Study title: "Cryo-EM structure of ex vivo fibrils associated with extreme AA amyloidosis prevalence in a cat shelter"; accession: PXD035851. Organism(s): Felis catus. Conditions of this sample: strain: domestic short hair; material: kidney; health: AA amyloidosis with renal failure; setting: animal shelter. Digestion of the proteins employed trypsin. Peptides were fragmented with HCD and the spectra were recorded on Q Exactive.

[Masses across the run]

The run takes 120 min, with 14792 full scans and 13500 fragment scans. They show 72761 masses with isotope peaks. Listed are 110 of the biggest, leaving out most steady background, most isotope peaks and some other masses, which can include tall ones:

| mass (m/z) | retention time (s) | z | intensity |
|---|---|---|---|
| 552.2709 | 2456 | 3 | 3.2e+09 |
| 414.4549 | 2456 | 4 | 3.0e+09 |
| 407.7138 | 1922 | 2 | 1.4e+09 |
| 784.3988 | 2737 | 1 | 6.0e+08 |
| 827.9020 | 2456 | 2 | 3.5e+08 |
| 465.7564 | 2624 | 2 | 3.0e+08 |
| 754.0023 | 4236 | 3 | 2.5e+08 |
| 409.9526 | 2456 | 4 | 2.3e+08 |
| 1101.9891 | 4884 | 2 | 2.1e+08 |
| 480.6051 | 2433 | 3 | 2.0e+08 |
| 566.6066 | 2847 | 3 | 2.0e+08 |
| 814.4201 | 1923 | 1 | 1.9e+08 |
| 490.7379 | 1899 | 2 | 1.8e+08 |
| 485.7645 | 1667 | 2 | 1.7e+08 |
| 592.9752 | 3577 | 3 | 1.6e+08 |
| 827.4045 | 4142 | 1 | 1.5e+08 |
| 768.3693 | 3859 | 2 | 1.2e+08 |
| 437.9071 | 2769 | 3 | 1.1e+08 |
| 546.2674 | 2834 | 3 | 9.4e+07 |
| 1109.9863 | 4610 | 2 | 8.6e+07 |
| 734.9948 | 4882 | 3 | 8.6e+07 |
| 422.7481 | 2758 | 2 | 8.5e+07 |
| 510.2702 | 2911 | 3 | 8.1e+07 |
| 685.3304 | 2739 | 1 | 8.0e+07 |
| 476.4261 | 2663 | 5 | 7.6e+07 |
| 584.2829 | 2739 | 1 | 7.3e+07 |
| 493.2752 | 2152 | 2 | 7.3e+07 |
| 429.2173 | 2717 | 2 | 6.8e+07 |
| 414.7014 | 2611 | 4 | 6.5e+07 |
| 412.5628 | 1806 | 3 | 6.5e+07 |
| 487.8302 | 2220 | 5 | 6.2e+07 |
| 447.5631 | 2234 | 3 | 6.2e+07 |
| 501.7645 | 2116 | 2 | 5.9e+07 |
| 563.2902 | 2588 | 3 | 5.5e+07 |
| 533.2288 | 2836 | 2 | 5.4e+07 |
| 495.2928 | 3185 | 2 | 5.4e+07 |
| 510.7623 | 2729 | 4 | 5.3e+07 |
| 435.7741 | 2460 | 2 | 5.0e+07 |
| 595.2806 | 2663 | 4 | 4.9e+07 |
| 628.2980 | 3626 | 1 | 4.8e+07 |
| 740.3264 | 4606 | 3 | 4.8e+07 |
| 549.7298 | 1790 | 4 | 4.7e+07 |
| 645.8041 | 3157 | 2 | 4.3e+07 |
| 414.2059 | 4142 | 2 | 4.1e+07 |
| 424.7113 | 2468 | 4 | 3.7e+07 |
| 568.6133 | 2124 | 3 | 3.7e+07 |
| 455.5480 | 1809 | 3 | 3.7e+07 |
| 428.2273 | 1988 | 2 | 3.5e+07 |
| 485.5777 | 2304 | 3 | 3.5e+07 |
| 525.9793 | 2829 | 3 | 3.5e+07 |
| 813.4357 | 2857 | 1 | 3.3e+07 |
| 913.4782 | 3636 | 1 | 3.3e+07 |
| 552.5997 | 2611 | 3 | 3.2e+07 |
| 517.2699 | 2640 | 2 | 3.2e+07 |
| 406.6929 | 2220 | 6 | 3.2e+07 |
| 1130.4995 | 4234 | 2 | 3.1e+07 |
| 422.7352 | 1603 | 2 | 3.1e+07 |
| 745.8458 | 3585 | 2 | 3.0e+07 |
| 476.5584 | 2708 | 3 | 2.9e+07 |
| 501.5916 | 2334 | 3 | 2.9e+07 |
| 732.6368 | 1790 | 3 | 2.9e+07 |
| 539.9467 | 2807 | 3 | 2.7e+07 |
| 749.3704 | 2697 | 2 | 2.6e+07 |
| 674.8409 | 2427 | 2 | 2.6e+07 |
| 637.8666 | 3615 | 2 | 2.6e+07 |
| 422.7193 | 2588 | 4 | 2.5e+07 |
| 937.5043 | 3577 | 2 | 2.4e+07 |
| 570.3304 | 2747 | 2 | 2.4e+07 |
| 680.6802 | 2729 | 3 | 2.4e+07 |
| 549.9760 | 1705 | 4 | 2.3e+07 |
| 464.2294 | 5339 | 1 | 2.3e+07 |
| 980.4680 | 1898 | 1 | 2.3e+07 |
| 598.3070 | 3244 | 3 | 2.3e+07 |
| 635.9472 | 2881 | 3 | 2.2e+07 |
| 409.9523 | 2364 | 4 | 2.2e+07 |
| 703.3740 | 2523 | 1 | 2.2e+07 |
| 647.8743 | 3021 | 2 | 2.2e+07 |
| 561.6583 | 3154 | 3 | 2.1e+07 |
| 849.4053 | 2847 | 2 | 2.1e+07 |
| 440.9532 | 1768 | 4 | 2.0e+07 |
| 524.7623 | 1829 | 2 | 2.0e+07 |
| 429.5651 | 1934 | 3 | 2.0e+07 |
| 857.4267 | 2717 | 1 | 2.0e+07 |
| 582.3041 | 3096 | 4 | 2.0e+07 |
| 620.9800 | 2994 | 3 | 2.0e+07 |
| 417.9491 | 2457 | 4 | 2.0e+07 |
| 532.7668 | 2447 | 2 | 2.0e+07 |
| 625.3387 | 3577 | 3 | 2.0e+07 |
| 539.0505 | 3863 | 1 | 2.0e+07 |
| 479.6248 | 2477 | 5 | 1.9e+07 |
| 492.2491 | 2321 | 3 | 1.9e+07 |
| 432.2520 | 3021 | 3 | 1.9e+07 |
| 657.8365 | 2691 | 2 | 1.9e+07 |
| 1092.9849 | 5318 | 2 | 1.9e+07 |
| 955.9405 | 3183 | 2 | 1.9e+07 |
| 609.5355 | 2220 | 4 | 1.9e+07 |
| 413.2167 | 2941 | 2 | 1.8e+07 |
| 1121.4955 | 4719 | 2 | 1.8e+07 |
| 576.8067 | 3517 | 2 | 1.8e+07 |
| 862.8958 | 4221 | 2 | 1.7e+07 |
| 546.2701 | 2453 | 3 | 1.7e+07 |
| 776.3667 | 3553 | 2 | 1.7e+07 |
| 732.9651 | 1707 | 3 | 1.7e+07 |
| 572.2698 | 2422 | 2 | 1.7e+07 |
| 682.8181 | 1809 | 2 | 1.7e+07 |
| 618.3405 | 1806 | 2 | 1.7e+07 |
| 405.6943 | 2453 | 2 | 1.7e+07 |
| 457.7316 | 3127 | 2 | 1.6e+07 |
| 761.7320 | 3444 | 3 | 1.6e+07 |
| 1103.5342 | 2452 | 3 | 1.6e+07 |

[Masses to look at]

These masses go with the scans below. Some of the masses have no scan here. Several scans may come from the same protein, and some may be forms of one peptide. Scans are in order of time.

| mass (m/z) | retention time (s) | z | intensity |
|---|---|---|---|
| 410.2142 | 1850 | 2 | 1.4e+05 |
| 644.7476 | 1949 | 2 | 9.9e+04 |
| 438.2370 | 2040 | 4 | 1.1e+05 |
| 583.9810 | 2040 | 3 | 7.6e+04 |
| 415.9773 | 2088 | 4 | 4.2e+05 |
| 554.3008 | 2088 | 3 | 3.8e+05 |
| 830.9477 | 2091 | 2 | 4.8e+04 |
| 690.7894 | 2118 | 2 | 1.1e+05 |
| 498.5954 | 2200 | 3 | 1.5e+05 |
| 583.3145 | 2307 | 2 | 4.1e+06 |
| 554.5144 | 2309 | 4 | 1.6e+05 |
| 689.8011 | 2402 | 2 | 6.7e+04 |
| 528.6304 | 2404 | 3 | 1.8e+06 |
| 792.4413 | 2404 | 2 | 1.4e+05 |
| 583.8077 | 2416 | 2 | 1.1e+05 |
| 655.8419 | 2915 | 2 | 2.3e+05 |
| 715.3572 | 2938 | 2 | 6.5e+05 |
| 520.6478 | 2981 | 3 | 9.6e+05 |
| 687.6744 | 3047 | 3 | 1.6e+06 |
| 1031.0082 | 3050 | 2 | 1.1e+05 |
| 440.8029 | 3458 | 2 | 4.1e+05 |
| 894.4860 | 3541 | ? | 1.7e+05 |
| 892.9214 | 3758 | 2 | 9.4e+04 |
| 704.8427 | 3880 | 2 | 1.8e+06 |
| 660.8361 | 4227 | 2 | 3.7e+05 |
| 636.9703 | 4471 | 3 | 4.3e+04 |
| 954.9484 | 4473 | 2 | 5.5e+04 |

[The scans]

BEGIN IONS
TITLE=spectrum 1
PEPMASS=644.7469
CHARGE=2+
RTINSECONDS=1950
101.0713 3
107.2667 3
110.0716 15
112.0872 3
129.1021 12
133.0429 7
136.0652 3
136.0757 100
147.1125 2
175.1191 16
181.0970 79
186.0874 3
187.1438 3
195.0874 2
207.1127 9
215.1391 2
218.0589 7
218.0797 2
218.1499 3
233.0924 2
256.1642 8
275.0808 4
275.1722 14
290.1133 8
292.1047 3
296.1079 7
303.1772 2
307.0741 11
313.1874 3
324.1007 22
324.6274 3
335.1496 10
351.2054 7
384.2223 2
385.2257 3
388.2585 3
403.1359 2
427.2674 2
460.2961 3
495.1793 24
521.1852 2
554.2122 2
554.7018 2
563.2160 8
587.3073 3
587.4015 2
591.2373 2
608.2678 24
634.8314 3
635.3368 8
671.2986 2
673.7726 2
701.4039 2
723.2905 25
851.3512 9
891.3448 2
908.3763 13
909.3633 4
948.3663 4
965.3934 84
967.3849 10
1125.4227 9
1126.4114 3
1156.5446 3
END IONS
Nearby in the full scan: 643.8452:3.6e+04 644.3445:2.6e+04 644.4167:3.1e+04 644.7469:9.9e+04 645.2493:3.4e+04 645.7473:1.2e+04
Candidate sequences: {"YC[Carbamidomethyl]GGQDLC[Carbamidomethyl]C[Carbamidomethyl]R": "99%"}
Source protein: SMB domain-containing protein (TINAGL1, A0ABI7Y8I6)
Annotated peaks: 175.1191: y1, 335.1496: y2, 495.1793: y3, 608.2678: y4, 723.2905: y5, 851.3512: y6, 908.3763: y7, 965.3934: y8, 1125.4227: y9, 563.2160: y9++, 324.1007: b2, 591.2373: y4-NH3, 891.3448: y7-NH3, 948.3663: y8-NH3, 554.2122: y9-H2O++, 554.7018: y9-NH3++, 296.1079: a2, 186.0874: internal GQ, 218.0589: internal C[Carbamidomethyl]G, 275.0808: internal C[Carbamidomethyl]GG, 101.0713: imm Q, 112.0872: imm R-NH3, 133.0429: imm C(cam), 136.0757: imm Y

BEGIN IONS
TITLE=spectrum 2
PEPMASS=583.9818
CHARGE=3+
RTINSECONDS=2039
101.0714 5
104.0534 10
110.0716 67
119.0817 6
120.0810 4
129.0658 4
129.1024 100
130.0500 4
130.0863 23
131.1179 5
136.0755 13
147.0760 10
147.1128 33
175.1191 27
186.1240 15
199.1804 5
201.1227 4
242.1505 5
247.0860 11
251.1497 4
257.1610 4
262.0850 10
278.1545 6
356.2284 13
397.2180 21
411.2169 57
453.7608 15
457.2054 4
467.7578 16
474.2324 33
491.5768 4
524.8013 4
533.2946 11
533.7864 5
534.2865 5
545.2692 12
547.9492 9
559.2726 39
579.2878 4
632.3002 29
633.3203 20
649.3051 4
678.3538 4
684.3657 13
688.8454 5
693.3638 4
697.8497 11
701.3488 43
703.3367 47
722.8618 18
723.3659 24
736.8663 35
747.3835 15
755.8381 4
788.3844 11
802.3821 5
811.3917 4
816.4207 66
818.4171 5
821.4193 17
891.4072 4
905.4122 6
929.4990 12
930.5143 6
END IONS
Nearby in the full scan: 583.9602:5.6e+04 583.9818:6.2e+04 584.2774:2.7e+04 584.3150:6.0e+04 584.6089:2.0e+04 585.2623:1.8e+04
Candidate sequences: {"AGKVEAQHILASAPSDR": "99%"}
Source protein: Pyrroline-5-carboxylate reductase (PYCR3, A0ABI7VU80)
Annotated peaks: 175.1191: y1, 474.2324: y4, 545.2692: y5, 632.3002: y6, 703.3367: y7, 816.4207: y8, 929.4990: y9, 533.7864: y10++, 697.8497: y13++, 747.3835: y14++, 129.0658: b2, 257.1610: b3, 356.2284: b4, 684.3657: b7, 821.4193: b8, 411.2169: b8++, 467.7578: b9++, 457.2054: y4-NH3, 688.8454: y13-H2O++, 120.0810: b3-H2O++, 101.0714: a2, 186.1240: internal GK, 251.1497: internal HI, 110.0716: imm H, 534.2865: y10++ iso1

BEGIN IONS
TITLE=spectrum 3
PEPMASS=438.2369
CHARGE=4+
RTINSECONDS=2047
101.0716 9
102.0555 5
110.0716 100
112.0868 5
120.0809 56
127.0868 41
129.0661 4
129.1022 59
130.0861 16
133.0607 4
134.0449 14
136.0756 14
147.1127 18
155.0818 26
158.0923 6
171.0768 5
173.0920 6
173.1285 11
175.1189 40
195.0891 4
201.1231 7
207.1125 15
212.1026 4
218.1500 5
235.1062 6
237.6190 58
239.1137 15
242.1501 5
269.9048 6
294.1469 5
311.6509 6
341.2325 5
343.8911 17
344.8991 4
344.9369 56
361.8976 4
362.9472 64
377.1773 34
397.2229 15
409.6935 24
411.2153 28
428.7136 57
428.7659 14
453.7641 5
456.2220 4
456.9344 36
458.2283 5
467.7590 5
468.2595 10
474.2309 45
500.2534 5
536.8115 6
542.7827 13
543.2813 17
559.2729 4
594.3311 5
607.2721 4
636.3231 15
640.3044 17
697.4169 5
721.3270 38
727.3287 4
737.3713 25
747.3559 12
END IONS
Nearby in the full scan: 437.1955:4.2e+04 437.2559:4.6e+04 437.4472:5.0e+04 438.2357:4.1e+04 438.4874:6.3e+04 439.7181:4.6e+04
The same neutral mass as scan 2, at another charge and at about the same time. Shared peaks include that scan's b2, b8++, b9++, y1 and y4.
Candidate sequences: {"AGKVEAQHILASAPSDR": "90%"}
Source protein: Pyrroline-5-carboxylate reductase (PYCR3, A0ABI7VU80)
Annotated peaks: 175.1189: y1, 377.1773: y3, 474.2309: y4, 237.6190: y4++, 129.0661: b2, 411.2153: b8++, 467.7590: b9++, 158.0923: y1-NH3, 456.2220: y4-H2O, 120.0809: b3-H2O++, 594.3311: b12-H2O++, 101.0716: a2, 102.0555: imm E, 110.0716: imm H, 112.0868: imm R-NH3

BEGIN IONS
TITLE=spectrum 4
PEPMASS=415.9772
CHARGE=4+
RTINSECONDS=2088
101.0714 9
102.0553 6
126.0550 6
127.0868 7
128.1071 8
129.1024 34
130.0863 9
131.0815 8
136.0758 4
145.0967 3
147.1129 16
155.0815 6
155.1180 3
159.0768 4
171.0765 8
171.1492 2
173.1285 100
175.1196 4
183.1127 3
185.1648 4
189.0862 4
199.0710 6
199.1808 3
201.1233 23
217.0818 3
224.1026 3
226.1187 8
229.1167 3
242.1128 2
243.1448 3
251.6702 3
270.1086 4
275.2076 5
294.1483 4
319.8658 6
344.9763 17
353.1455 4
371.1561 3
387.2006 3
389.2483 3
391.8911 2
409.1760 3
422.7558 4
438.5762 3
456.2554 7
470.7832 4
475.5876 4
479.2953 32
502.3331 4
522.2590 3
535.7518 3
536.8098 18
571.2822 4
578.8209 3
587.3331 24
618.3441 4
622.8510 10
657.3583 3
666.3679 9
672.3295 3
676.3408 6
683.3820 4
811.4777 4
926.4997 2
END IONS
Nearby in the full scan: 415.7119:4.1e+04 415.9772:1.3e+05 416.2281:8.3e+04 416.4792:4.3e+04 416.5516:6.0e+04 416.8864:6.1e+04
Candidate sequences: {"TVESATDIRADINKK": "99%"}
Source protein: Lysosome-associated membrane glycoprotein 1 (LAMP1, A0ABI8A9Y9)
Annotated peaks: 147.1129: y1, 275.2076: y2, 389.2483: y3, 502.3331: y4, 251.6702: y4++, 422.7558: y7++, 479.2953: y8++, 319.8658: y8+++, 536.8098: y9++, 587.3331: y10++, 391.8911: y10+++, 622.8510: y11++, 666.3679: y12++, 201.1233: b2, 129.1024: y1-H2O, 130.0863: y1-NH3, 470.7832: y8-NH3++, 578.8209: y10-NH3++, 657.3583: y12-H2O++, 183.1127: b2-H2O, 173.1285: a2, 131.0815: internal SA-CO, 159.0768: internal SA, 189.0862: internal ES-CO, 199.0710: internal ES-H2O, 217.0818: internal ES, 229.1167: internal VE, 243.1448: internal NK, 456.2554: internal DIRA, 102.0553: imm E

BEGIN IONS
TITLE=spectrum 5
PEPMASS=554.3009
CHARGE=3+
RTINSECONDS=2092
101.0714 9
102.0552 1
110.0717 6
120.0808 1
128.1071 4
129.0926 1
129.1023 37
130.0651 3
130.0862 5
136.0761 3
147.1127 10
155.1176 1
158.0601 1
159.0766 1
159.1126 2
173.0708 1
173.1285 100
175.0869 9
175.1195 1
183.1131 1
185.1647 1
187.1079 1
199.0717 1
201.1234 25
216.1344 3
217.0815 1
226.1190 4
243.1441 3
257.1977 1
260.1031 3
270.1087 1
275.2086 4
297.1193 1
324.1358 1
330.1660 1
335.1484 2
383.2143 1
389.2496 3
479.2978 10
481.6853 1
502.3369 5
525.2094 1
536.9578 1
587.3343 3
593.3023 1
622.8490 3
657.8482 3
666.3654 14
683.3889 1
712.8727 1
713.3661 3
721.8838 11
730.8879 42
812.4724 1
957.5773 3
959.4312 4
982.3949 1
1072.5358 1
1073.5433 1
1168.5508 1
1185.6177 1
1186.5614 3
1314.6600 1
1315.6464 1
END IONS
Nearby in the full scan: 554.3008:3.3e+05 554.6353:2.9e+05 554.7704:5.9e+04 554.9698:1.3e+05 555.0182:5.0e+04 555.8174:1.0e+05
Same neutral mass as scan 4, at another charge and at about the same time. Shared peaks include that scan's y1, y2, y3, y4, y8++, y10++, y11++ and y12++.
Candidate sequences: {"TVESATDIRADINKK": "99%"}
Source protein: Lysosome-associated membrane glycoprotein 1 (LAMP1, A0ABI8A9Y9)
Annotated peaks: 147.1127: y1, 275.2086: y2, 389.2496: y3, 502.3369: y4, 957.5773: y8, 479.2978: y8++, 587.3343: y10++, 622.8490: y11++, 666.3654: y12++, 730.8879: y13++, 201.1234: b2, 330.1660: b3, 129.1023: y1-H2O, 130.0862: y1-NH3, 257.1977: y2-H2O, 657.8482: y12-NH3++, 721.8838: y13-H2O++, 183.1131: b2-H2O, 173.1285: a2, 159.0766: internal SA, 199.0717: internal ES-H2O, 217.0815: internal ES, 243.1441: internal NK, 102.0552: imm E

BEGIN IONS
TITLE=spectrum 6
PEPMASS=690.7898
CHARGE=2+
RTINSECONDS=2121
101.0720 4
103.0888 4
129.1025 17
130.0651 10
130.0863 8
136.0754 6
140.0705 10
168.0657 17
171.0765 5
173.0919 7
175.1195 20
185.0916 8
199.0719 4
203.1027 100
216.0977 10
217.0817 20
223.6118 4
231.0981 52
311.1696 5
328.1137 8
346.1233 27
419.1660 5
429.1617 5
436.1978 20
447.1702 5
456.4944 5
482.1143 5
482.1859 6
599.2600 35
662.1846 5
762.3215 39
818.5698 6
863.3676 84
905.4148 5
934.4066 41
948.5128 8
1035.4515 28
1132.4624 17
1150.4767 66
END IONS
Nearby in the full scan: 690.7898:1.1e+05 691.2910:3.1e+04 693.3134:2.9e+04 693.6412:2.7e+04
Candidate sequences: {"TEDTATYYC[Carbamidomethyl]TR": "99%"}
Source protein: a variant or close relative of Ig-like domain-containing protein (A0ABI7Y1J8)
Annotated peaks: 175.1195: y1, 436.1978: y3, 599.2600: y4, 762.3215: y5, 863.3676: y6, 934.4066: y7, 1035.4515: y8, 1150.4767: y9, 231.0981: b2, 346.1233: b3, 447.1702: b4, 419.1660: y3-NH3, 1132.4624: y9-H2O, 328.1137: b3-H2O, 429.1617: b4-H2O, 203.1027: a2, 173.0919: internal TA, 199.0719: internal DT-H2O, 217.0817: internal DT, 136.0754: imm Y

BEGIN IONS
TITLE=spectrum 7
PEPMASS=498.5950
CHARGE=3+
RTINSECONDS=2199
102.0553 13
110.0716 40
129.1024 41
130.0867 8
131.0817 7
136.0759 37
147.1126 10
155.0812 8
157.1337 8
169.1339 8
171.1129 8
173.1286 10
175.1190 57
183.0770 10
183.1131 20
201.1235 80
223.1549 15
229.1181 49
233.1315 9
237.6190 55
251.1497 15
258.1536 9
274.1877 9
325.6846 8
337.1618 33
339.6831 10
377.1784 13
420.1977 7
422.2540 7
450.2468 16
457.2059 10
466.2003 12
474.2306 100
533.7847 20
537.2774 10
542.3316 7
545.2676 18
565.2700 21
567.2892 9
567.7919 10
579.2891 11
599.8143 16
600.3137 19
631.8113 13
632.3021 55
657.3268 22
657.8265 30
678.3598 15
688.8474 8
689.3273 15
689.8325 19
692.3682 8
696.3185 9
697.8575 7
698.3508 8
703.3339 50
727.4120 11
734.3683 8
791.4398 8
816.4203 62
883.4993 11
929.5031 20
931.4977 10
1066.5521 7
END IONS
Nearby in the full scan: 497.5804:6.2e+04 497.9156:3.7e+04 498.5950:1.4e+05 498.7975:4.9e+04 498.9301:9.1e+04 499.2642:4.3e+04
Against scan 3, the neutral mass is about 256.16 Da lighter. Recurring here: scan 3's y1, y3, y4 and y4++. Shifted by that mass, divided by the ion's charge: that scan's b9++ to 339.6831 (b6++ here).
Candidate sequences: {"VEAQHILASAPSDR": "99%"}
Source protein: Pyrroline-5-carboxylate reductase (PYCR3, A0ABI7VU80)
Annotated peaks: 175.1190: y1, 377.1784: y3, 474.2306: y4, 237.6190: y4++, 545.2676: y5, 632.3021: y6, 703.3339: y7, 816.4203: y8, 929.5031: y9, 1066.5521: y10, 533.7847: y10++, 697.8575: y13++, 229.1181: b2, 565.2700: b5, 678.3598: b6, 339.6831: b6++, 791.4398: b7, 457.2059: y4-NH3, 688.8474: y13-H2O++, 931.4977: b9-H2O, 201.1235: a2, 537.2774: a5, 223.1549: internal HI-CO, 251.1497: internal HI, 337.1618: internal AQH, 450.2468: internal AQHI, 102.0553: imm E, 110.0716: imm H

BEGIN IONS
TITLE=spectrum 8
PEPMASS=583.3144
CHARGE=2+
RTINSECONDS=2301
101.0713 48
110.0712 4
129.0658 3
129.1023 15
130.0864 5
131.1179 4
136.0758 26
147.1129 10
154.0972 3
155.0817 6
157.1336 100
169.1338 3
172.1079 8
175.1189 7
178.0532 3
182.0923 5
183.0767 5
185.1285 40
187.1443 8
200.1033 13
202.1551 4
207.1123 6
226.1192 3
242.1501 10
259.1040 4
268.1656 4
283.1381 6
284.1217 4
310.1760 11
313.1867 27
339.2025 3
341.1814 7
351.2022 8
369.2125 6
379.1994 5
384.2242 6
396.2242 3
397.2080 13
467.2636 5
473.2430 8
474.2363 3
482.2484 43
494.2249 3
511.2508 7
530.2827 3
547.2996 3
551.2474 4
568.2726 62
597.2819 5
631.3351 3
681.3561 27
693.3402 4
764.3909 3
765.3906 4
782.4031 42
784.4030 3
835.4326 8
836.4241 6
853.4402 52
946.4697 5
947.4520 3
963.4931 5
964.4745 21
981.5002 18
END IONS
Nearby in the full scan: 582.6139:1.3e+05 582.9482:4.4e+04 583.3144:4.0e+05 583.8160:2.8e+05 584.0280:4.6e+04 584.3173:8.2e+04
Candidate sequences: {"ALQATIGNSYK": "99%"}
Source protein: Lysosome-associated membrane glycoprotein 1 (LAMP1, A0ABI8A9Y9)
Annotated peaks: 147.1129: y1, 310.1760: y2, 397.2080: y3, 511.2508: y4, 568.2726: y5, 681.3561: y6, 341.1814: y6++, 782.4031: y7, 853.4402: y8, 981.5002: y9, 185.1285: b2, 313.1867: b3, 384.2242: b4, 129.1023: y1-H2O, 130.0864: y1-NH3, 379.1994: y3-H2O, 494.2249: y4-NH3, 551.2474: y5-NH3, 764.3909: y7-H2O, 835.4326: y8-H2O, 963.4931: y9-H2O, 964.4745: y9-NH3, 482.2484: y9-H2O++, 467.2636: b5-H2O, 157.1336: a2, 172.1079: internal QA-CO, 200.1033: internal QA, 242.1501: internal LQ, 259.1040: internal GNS, 101.0713: imm Q, 136.0758: imm Y

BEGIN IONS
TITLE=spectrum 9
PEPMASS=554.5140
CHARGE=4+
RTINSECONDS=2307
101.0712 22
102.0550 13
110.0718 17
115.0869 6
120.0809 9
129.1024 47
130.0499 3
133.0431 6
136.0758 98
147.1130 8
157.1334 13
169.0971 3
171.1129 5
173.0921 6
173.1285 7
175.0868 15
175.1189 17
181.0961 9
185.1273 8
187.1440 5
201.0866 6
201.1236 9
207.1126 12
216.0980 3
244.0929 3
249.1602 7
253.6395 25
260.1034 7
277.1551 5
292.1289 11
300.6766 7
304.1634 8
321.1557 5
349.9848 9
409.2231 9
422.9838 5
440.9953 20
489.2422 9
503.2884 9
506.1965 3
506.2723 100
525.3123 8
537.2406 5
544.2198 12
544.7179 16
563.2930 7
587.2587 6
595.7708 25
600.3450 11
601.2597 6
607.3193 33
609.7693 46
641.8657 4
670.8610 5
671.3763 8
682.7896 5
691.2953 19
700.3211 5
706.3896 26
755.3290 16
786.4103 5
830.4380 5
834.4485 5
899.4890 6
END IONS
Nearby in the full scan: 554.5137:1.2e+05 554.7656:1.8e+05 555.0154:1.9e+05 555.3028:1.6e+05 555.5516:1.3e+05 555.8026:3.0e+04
Candidate sequences: {"C[Carbamidomethyl]PSSHVHANDIYQVTPAYR": "90%"}
Source protein: SMB domain-containing protein (TINAGL1, A0ABI7Y8I6)
Annotated peaks: 175.1189: y1, 409.2231: y3, 506.2723: y4, 253.6395: y4++, 607.3193: y5, 304.1634: y5++, 706.3896: y6, 834.4485: y7, 609.7693: b11++, 691.2953: b12++, 755.3290: b13++, 321.1557: y2-NH3, 489.2422: y4-NH3, 544.2198: b10-H2O++, 544.7179: b10-NH3++, 601.2597: b11-NH3++, 682.7896: b12-NH3++, 133.0431: a1, 169.0971: internal PA, 173.1285: internal VT-CO, 201.1236: internal VT, 249.1602: internal IY-CO, 277.1551: internal IY, 292.1289: internal YQ, 101.0712: imm Q, 110.0718: imm H, 136.0758: imm Y

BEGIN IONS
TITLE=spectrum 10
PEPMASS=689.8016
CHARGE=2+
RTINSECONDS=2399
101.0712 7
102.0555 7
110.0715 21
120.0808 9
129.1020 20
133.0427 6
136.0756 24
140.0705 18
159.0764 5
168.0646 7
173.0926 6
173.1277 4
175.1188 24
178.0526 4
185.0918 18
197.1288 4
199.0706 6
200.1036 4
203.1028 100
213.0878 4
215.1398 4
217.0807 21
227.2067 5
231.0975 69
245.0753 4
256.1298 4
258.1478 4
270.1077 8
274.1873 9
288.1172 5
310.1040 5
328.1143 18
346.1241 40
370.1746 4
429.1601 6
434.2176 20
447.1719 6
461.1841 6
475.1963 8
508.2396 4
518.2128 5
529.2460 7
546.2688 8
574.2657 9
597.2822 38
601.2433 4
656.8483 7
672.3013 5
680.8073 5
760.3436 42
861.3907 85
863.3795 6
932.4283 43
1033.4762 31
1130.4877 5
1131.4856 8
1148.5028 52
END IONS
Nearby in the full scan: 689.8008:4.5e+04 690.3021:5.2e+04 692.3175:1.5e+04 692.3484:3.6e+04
Candidate sequences: {"TEDTATYYC[Carbamidomethyl]VR": "99%"}
Source protein: a variant or close relative of Ig-like domain-containing protein (A0ABI7Y1J8)
Annotated peaks: 175.1188: y1, 274.1873: y2, 434.2176: y3, 597.2822: y4, 760.3436: y5, 861.3907: y6, 932.4283: y7, 1033.4762: y8, 1148.5028: y9, 231.0975: b2, 346.1241: b3, 447.1719: b4, 518.2128: b5, 508.2396: y8-H2O++, 1130.4877: y9-H2O, 1131.4856: y9-NH3, 213.0878: b2-H2O, 328.1143: b3-H2O, 429.1601: b4-H2O, 601.2433: b6-H2O, 203.1028: a2, 173.0926: internal TA, 199.0706: internal DT-H2O, 217.0807: internal DT, 245.0753: internal ED, 270.1077: internal DTA-H2O, 288.1172: internal DTA, 102.0555: imm E, 133.0427: imm C(cam), 136.0756: imm Y

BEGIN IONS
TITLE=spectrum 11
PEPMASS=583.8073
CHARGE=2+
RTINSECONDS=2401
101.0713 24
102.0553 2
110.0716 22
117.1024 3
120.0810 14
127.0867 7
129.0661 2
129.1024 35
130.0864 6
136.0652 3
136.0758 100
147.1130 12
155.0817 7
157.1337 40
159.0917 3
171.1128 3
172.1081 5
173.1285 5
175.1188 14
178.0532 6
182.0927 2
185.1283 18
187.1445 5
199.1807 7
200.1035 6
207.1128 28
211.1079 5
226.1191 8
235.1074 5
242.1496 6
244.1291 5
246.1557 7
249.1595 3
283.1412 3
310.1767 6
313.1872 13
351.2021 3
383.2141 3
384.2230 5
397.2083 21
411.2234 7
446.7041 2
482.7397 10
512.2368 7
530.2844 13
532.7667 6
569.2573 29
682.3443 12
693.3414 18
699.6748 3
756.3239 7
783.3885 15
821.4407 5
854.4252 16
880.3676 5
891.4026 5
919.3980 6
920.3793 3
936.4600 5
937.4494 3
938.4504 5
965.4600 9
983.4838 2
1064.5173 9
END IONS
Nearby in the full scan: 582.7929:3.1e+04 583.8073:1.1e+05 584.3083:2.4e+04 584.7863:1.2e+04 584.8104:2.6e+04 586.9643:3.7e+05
Relative to scan 8, this peptide measures about 0.99 Da heavier. Shared peaks include that scan's b2, b3, b4, y1, y2 and y3. Shifted by that mass: that scan's y4 to 512.2368, y5 to 569.2573, y6 to 682.3443, y7 to 783.3885, y8 to 854.4252.
Candidate sequences: {"ALQATIGN[Deamidated]SYK": "99%"}
Source protein: Lysosome-associated membrane glycoprotein 1 (LAMP1, A0ABI8A9Y9)
Annotated peaks: 147.1130: y1, 310.1767: y2, 397.2083: y3, 512.2368: y4, 569.2573: y5, 682.3443: y6, 783.3885: y7, 854.4252: y8, 185.1283: b2, 313.1872: b3, 384.2230: b4, 129.1024: y1-H2O, 130.0864: y1-NH3, 965.4600: y9-NH3, 482.7397: y9-H2O++, 157.1337: a2, 171.1128: internal IG, 172.1081: internal QA-CO, 200.1035: internal QA, 242.1496: internal LQ, 101.0713: imm Q, 136.0758: imm Y

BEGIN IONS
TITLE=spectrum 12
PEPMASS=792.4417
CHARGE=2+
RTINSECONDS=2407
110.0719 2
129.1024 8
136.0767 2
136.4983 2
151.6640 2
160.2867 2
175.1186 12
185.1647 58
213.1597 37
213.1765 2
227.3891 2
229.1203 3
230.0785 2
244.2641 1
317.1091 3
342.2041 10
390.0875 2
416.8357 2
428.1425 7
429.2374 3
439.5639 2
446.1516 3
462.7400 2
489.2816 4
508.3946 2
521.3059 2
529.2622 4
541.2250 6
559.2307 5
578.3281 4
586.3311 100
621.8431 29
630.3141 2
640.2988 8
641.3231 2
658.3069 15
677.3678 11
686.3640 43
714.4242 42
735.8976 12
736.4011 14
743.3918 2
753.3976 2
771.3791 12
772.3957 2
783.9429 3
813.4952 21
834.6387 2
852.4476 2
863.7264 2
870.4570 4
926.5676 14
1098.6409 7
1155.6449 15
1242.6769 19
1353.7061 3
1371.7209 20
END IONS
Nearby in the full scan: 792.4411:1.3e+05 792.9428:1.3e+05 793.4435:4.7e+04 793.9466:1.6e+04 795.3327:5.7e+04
Candidate sequences: {"LVESGGDLVKPGGSLR": "99%"}
Source protein: Ig-like domain-containing protein (A0ABI7Y1J8)
Annotated peaks: 175.1186: y1, 489.2816: y5, 586.3311: y6, 714.4242: y7, 813.4952: y8, 926.5676: y9, 521.3059: y10++, 1155.6449: y12, 578.3281: y12++, 1242.6769: y13, 621.8431: y13++, 1371.7209: y14, 686.3640: y14++, 735.8976: y15++, 213.1597: b2, 342.2041: b3, 429.2374: b4, 658.3069: b7, 870.4570: b9, 1353.7061: y14-H2O, 640.2988: b7-H2O, 852.4476: b9-H2O, 185.1647: a2, 229.1203: internal VE, 230.0785: internal GGD, 317.1091: internal SGGD, 736.4011: y15++ iso1

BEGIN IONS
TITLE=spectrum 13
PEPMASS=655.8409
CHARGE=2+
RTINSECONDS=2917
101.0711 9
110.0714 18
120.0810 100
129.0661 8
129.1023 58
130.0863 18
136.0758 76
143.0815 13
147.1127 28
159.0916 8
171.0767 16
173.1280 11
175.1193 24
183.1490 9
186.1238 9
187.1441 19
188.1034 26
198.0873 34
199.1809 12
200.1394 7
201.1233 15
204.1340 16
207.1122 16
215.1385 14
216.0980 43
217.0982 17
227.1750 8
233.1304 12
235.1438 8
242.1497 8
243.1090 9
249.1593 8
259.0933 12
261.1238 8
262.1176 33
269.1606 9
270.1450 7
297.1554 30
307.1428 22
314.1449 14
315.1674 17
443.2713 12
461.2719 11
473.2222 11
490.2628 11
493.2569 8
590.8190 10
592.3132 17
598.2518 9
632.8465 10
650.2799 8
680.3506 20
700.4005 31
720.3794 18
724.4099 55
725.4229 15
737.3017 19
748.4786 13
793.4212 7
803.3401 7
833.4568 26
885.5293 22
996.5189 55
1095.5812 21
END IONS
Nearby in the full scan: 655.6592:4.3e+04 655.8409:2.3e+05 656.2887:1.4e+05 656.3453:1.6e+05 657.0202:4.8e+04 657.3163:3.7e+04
Candidate sequences: {"NTVYLQMNSLK": "99%"}
Source protein: a variant or close relative of Ig-like domain-containing protein (A0ABI7Y1J8)
Annotated peaks: 147.1127: y1, 461.2719: y4, 592.3132: y5, 833.4568: y7, 996.5189: y8, 1095.5812: y9, 216.0980: b2, 315.1674: b3, 129.1023: y1-H2O, 130.0863: y1-NH3, 198.0873: b2-H2O, 297.1554: b3-H2O, 188.1034: a2, 101.0711: imm Q, 136.0758: imm Y

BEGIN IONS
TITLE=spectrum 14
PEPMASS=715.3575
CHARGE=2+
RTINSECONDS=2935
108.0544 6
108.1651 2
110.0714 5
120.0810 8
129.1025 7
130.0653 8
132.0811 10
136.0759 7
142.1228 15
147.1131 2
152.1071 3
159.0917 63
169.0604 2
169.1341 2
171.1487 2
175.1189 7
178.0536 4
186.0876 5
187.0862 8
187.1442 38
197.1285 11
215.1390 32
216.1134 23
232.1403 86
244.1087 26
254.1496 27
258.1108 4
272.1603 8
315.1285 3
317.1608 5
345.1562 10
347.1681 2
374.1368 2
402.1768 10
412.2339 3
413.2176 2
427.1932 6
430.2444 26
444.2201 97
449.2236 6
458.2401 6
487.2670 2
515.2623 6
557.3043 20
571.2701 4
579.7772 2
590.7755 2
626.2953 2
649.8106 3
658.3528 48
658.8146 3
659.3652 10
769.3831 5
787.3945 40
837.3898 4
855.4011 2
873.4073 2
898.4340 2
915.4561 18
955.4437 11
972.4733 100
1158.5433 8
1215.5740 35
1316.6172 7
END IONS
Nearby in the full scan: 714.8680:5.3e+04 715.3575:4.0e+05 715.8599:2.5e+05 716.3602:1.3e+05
Candidate sequences: {"ITGWGQETLPDGR": "99%"}
Source protein: SMB domain-containing protein (TINAGL1, A0ABI7Y8I6)
Annotated peaks: 175.1189: y1, 232.1403: y2, 347.1681: y3, 444.2201: y4, 557.3043: y5, 658.3528: y6, 787.3945: y7, 915.4561: y8, 972.4733: y9, 1158.5433: y10, 579.7772: y10++, 1215.5740: y11, 1316.6172: y12, 658.8146: y12++, 215.1390: b2, 272.1603: b3, 458.2401: b4, 515.2623: b5, 873.4073: b8, 427.1932: y4-NH3, 769.3831: y7-H2O, 898.4340: y8-NH3, 449.2236: y8-H2O++, 955.4437: y9-NH3, 571.2701: y10-NH3++, 649.8106: y12-H2O++, 197.1285: b2-H2O, 254.1496: b3-H2O, 626.2953: b6-NH3, 855.4011: b8-H2O, 187.1442: a2, 430.2444: a4, 487.2670: a5, 186.0876: internal GQ, 216.1134: internal GW-CO, 244.1087: internal GW, 258.1108: internal QE, 315.1285: internal GQE, 345.1562: internal TGW, 402.1768: internal TGWG, 159.0917: imm W

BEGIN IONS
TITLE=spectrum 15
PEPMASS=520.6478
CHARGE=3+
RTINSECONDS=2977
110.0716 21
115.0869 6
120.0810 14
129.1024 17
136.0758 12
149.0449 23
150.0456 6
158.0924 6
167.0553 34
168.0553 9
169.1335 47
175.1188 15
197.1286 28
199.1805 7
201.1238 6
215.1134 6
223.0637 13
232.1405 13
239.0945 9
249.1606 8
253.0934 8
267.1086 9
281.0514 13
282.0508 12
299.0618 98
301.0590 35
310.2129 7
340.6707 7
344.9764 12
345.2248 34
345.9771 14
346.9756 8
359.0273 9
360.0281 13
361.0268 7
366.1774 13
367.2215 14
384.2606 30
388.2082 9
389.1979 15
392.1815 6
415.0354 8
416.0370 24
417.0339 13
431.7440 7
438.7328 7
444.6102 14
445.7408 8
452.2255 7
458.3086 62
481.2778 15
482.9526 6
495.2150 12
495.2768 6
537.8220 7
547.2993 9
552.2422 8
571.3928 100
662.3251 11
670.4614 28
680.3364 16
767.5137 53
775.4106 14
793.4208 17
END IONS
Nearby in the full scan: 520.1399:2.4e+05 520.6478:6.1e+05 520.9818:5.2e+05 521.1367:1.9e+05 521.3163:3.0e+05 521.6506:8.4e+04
Candidate sequences: {"IDHEGKLPVLLLGR": "99%"}
Source protein: HtrA serine peptidase 1 (EGR2, A0ABI7X5J9)
Annotated peaks: 175.1188: y1, 232.1405: y2, 345.2248: y3, 458.3086: y4, 571.3928: y5, 670.4614: y6, 767.5137: y7, 384.2606: y7++, 444.6102: y12+++, 482.9526: y13+++, 366.1774: b3, 495.2150: b4, 552.2422: b5, 680.3364: b6, 340.6707: b6++, 793.4208: b7, 445.7408: b8++, 495.2768: b9++, 158.0924: y1-NH3, 215.1134: y2-NH3, 662.3251: b6-H2O, 775.4106: b7-H2O, 388.2082: b7-H2O++, 201.1238: a2, 169.1335: internal PV-CO, 197.1286: internal PV, 253.0934: internal DH, 267.1086: internal HE, 310.2129: internal LPV, 452.2255: internal HEGK, 110.0716: imm H

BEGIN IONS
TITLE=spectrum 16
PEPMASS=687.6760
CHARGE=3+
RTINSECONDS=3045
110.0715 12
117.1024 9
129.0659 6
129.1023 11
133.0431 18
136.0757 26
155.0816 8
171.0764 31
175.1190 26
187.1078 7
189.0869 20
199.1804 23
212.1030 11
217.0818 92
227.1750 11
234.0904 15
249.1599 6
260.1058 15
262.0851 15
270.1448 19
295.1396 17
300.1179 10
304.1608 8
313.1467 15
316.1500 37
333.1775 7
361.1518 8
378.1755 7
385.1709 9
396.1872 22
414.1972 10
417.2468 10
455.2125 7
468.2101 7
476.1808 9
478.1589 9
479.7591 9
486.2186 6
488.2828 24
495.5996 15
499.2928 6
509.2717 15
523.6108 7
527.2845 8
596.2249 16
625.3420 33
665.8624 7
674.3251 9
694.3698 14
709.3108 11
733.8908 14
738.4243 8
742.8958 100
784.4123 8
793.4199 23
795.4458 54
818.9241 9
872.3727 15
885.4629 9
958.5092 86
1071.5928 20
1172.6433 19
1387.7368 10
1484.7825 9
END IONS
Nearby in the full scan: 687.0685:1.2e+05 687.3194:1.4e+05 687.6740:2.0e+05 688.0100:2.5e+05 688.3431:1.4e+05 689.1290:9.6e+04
Candidate sequences: {"TDVC[Carbamidomethyl]TPGGTTIYGLHALER": "99%"}
Source protein: Pyrroline-5-carboxylate reductase (PYCR3, A0ABI7VU80)
Annotated peaks: 175.1190: y1, 304.1608: y2, 417.2468: y3, 488.2828: y4, 625.3420: y5, 738.4243: y6, 795.4458: y7, 958.5092: y8, 479.7591: y8++, 1071.5928: y9, 1172.6433: y10, 665.8624: y12++, 1387.7368: y13, 694.3698: y13++, 1484.7825: y14, 742.8958: y14++, 793.4199: y15++, 217.0818: b2, 316.1500: b3, 476.1808: b4, 733.8908: y14-H2O++, 784.4123: y15-H2O++, 189.0869: a2, 155.0816: internal PG, 212.1030: internal PGG, 234.0904: internal C[Carbamidomethyl]T-CO, 260.1058: internal VC[Carbamidomethyl], 262.0851: internal C[Carbamidomethyl]T, 361.1518: internal VC[Carbamidomethyl]T, 414.1972: internal PGGTT, 527.2845: internal PGGTTI, 110.0715: imm H, 133.0431: imm C(cam), 136.0757: imm Y

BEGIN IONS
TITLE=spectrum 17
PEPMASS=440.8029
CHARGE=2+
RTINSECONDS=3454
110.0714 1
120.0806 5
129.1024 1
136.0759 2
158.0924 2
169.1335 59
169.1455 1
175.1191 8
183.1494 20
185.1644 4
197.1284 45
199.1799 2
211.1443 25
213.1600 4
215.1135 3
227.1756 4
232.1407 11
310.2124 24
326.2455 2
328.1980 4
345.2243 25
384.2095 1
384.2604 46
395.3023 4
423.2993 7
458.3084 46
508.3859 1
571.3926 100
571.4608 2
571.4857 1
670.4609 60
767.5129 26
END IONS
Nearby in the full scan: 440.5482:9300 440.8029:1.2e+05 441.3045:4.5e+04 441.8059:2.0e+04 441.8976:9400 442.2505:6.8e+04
Compared with scan 15, this peptide measures about 679.33 Da lighter. The peaks in common include that scan's y1, y2, y3, y4, y5, y6, y7 and y7++.
Candidate sequences: {"LPVLLLGR": "99%"}
Source protein: HtrA serine peptidase 1 (EGR2, A0ABI7X5J9)
Annotated peaks: 175.1191: y1, 232.1407: y2, 345.2243: y3, 458.3084: y4, 571.3926: y5, 670.4609: y6, 767.5129: y7, 384.2604: y7++, 211.1443: b2, 310.2124: b3, 423.2993: b4, 158.0924: y1-NH3, 215.1135: y2-NH3, 328.1980: y3-NH3, 183.1494: a2, 395.3023: a4, 169.1335: internal PV-CO, 185.1644: internal VL-CO, 197.1284: internal PV, 199.1799: internal LL-CO, 213.1600: internal VL, 227.1756: internal LL, 326.2455: internal VLL

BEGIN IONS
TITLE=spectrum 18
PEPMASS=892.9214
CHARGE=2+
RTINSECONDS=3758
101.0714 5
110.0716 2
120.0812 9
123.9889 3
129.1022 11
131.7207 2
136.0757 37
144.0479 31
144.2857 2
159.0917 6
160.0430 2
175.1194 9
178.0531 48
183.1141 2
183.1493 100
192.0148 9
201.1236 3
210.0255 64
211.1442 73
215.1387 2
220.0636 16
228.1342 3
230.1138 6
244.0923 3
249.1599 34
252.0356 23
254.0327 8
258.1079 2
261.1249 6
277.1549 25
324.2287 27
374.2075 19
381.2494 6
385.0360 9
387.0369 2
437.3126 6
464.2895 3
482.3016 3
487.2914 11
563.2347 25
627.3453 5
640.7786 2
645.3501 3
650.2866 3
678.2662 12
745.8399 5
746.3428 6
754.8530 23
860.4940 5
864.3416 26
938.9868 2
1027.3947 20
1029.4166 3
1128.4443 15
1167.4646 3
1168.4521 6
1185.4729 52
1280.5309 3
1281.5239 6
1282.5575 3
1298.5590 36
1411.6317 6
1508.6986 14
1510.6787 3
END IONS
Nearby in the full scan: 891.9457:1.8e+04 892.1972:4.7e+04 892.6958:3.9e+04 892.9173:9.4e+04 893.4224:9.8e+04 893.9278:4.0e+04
Candidate sequences: {"IYPILGTYWDNC[Carbamidomethyl]NR": "99%"}
Source protein: SMB domain-containing protein (TINAGL1, A0ABI7Y8I6)
Annotated peaks: 175.1194: y1, 563.2347: y4, 678.2662: y5, 864.3416: y6, 1027.3947: y7, 1128.4443: y8, 1185.4729: y9, 1298.5590: y10, 1411.6317: y11, 1508.6986: y12, 754.8530: y12++, 277.1549: b2, 374.2075: b3, 487.2914: b4, 1167.4646: y9-H2O, 1168.4521: y9-NH3, 1281.5239: y10-NH3, 640.7786: y10-H2O++, 745.8399: y12-H2O++, 746.3428: y12-NH3++, 249.1599: a2, 183.1493: internal PI-CO, 211.1442: internal PI, 261.1249: internal YP, 324.2287: internal PIL, 381.2494: internal PILG, 136.0757: imm Y, 159.0917: imm W

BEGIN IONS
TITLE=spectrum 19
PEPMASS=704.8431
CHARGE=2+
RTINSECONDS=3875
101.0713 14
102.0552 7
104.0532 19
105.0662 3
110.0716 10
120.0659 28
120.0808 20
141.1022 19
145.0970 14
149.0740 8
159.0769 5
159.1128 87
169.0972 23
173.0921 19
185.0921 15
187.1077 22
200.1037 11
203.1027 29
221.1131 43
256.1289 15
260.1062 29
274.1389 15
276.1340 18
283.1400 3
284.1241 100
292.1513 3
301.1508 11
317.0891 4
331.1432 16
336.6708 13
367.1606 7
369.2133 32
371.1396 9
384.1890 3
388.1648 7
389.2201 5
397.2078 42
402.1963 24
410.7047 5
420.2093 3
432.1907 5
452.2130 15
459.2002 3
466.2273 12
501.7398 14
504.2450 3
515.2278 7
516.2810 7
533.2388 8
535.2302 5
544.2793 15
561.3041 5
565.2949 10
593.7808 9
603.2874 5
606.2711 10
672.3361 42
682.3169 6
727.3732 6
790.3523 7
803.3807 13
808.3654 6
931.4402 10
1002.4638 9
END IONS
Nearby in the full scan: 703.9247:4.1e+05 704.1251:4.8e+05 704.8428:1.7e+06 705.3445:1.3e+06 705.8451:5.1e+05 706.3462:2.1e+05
Candidate sequences: unassigned

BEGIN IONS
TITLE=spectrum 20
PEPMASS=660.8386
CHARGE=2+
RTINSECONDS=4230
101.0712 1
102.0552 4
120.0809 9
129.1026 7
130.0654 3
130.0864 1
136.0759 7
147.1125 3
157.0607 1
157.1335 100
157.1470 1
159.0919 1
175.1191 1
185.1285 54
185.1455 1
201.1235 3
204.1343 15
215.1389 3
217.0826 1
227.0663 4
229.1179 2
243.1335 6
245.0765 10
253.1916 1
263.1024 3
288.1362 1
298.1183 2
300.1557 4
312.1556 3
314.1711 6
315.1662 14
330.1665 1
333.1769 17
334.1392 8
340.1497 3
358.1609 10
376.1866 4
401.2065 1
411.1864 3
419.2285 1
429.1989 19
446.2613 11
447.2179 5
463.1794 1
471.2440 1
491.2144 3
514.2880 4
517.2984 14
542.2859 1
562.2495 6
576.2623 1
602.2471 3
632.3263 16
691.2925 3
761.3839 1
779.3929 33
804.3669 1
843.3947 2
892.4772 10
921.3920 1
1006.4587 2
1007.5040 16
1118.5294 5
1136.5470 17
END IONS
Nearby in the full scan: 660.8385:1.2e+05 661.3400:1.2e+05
Candidate sequences: {"ALEDIFDAIEGK": "99%"}
Source protein: Carnitine O-palmitoyltransferase 2, mitochondrial (CPT2, A0ABI7ZFI8)
Annotated peaks: 147.1125: y1, 204.1343: y2, 333.1769: y3, 446.2613: y4, 517.2984: y5, 632.3263: y6, 779.3929: y7, 892.4772: y8, 1007.5040: y9, 1136.5470: y10, 185.1285: b2, 314.1711: b3, 429.1989: b4, 542.2859: b5, 129.1026: y1-H2O, 130.0864: y1-NH3, 315.1662: y3-H2O, 761.3839: y7-H2O, 1118.5294: y10-H2O, 411.1864: b4-H2O, 157.1335: a2, 514.2880: a5, 201.1235: internal DI-CO, 215.1389: internal LE-CO, 217.0826: internal ED-CO, 227.0663: internal ED-H2O, 229.1179: internal DI, 243.1335: internal LE, 245.0765: internal ED, 263.1024: internal FD, 300.1557: internal DAI, 334.1392: internal FDA, 340.1497: internal LED-H2O, 358.1609: internal LED, 376.1866: internal DIF, 471.2440: internal LEDI, 491.2144: internal DIFD, 102.0552: imm E, 120.0809: imm F

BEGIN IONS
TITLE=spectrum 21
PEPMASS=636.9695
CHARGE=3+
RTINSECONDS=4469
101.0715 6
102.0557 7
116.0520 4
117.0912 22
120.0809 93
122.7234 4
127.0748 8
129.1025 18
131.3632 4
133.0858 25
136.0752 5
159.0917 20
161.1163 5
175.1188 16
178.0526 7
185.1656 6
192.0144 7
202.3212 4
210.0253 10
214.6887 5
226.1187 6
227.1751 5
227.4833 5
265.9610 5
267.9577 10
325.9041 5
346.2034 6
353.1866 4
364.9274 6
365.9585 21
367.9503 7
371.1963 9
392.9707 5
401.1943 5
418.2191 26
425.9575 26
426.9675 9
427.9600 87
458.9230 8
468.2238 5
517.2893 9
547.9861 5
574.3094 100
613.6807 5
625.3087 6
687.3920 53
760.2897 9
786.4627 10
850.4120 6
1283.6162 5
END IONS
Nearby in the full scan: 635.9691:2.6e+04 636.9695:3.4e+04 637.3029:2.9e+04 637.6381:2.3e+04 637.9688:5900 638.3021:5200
Candidate sequences: {"GANEC[Carbamidomethyl]DIESFVLGVWGR": "90%"}
Source protein: SMB domain-containing protein (TINAGL1, A0ABI7Y8I6)
Annotated peaks: 175.1188: y1, 418.2191: y3, 517.2893: y4, 574.3094: y5, 687.3920: y6, 786.4627: y7, 760.2897: b7, 401.1943: y3-NH3, 101.0715: a2, 102.0557: imm E, 120.0809: imm F, 159.0917: imm W

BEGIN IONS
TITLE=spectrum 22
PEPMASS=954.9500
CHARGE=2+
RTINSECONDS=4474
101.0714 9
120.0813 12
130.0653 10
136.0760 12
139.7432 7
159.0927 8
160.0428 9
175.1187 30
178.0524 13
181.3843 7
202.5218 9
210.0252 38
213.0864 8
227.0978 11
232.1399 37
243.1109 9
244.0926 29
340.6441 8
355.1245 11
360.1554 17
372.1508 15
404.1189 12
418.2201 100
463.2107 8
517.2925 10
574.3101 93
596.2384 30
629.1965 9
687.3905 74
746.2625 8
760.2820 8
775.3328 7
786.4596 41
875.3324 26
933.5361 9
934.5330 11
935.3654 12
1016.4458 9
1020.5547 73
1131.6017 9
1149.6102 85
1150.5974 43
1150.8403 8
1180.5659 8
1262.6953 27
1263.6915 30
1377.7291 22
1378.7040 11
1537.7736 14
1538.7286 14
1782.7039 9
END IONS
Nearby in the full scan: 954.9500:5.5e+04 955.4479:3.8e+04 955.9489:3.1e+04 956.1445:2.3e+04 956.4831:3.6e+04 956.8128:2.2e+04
Same neutral mass as scan 21, in a different charge state and at about the same time. Recurring here: scan 21's b7, y1, y3, y4, y5, y6 and y7.
Candidate sequences: {"GANEC[Carbamidomethyl]DIESFVLGVWGR": "99%"}
Source protein: SMB domain-containing protein (TINAGL1, A0ABI7Y8I6)
Annotated peaks: 175.1187: y1, 232.1399: y2, 418.2201: y3, 517.2925: y4, 574.3101: y5, 687.3905: y6, 786.4596: y7, 933.5361: y8, 1020.5547: y9, 1149.6102: y10, 1262.6953: y11, 1377.7291: y12, 1537.7736: y13, 243.1109: b3, 372.1508: b4, 760.2820: b7, 1131.6017: y10-H2O, 355.1245: b4-NH3, 629.1965: b6-H2O, 101.0714: a2, 244.0926: internal NE, 120.0813: imm F, 159.0927: imm W, 1263.6915: y11 iso1

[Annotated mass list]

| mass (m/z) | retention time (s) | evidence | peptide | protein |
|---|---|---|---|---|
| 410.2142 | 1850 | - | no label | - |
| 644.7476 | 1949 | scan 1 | YC[Carbamidomethyl]GGQDLC[Carbamidomethyl]C[Carbamidomethyl]R | TINAGL1 |
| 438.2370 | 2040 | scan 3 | AGKVEAQHILASAPSDR | PYCR3 |
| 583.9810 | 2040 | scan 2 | AGKVEAQHILASAPSDR | PYCR3 |
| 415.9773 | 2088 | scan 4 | TVESATDIRADINKK | LAMP1 |
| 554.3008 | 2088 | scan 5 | TVESATDIRADINKK | LAMP1 |
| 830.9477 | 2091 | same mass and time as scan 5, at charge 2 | TVESATDIRADINKK | LAMP1 |
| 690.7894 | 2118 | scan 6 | TEDTATYYC[Carbamidomethyl]TR | a variant or close relative of Ig-like domain-containing protein (A0ABI7Y1J8) |
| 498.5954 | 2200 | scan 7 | VEAQHILASAPSDR | PYCR3 |
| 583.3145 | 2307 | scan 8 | ALQATIGNSYK | LAMP1 |
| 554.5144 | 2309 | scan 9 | C[Carbamidomethyl]PSSHVHANDIYQVTPAYR | TINAGL1 |
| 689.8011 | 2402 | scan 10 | TEDTATYYC[Carbamidomethyl]VR | a variant or close relative of Ig-like domain-containing protein (A0ABI7Y1J8) |
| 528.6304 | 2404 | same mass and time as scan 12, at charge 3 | LVESGGDLVKPGGSLR | Ig-like domain-containing protein (A0ABI7Y1J8) |
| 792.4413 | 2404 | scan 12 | LVESGGDLVKPGGSLR | Ig-like domain-containing protein (A0ABI7Y1J8) |
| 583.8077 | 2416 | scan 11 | ALQATIGN[Deamidated]SYK | LAMP1 |
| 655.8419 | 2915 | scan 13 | NTVYLQMNSLK | a variant or close relative of Ig-like domain-containing protein (A0ABI7Y1J8) |
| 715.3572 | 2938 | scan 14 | ITGWGQETLPDGR | TINAGL1 |
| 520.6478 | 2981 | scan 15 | IDHEGKLPVLLLGR | EGR2 |
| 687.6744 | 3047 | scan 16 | TDVC[Carbamidomethyl]TPGGTTIYGLHALER | PYCR3 |
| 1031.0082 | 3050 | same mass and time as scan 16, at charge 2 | TDVC[Carbamidomethyl]TPGGTTIYGLHALER | PYCR3 |
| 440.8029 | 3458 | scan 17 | LPVLLLGR | EGR2 |
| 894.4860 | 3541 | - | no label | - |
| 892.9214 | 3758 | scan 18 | IYPILGTYWDNC[Carbamidomethyl]NR | TINAGL1 |
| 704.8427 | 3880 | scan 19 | no label | - |
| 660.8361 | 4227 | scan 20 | ALEDIFDAIEGK | CPT2 |
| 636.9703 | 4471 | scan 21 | GANEC[Carbamidomethyl]DIESFVLGVWGR | TINAGL1 |
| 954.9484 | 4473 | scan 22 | GANEC[Carbamidomethyl]DIESFVLGVWGR | TINAGL1 |

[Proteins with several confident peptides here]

- Scans 1, 9, 14, 18, 21 and 22: 5 peptides of SMB domain-containing protein (TINAGL1, A0ABI7Y8I6). These scans cover residues 160-169, 224-237, 440-458, 517-529 and 555-571 of its 580 residues.
- Scans 2, 3, 7 and 16: 3 peptides of Pyrroline-5-carboxylate reductase (PYCR3, A0ABI7VU80). These scans cover residues 33-49 and 235-253 of its 281 residues.
- Scans 4, 5, 8 and 11: 2 peptides of Lysosome-associated membrane glycoprotein 1 (LAMP1, A0ABI8A9Y9). These scans cover residues 135-149 and 347-357 of its 437 residues.
- Scans 6, 10, 12 and 13: 4 peptides of Ig-like domain-containing protein (A0ABI7Y1J8) or of its close relatives.
- Scans 15 and 17: 2 peptides of HtrA serine peptidase 1 (EGR2, A0ABI7X5J9). These scans cover residues 260-273 of its 484 residues.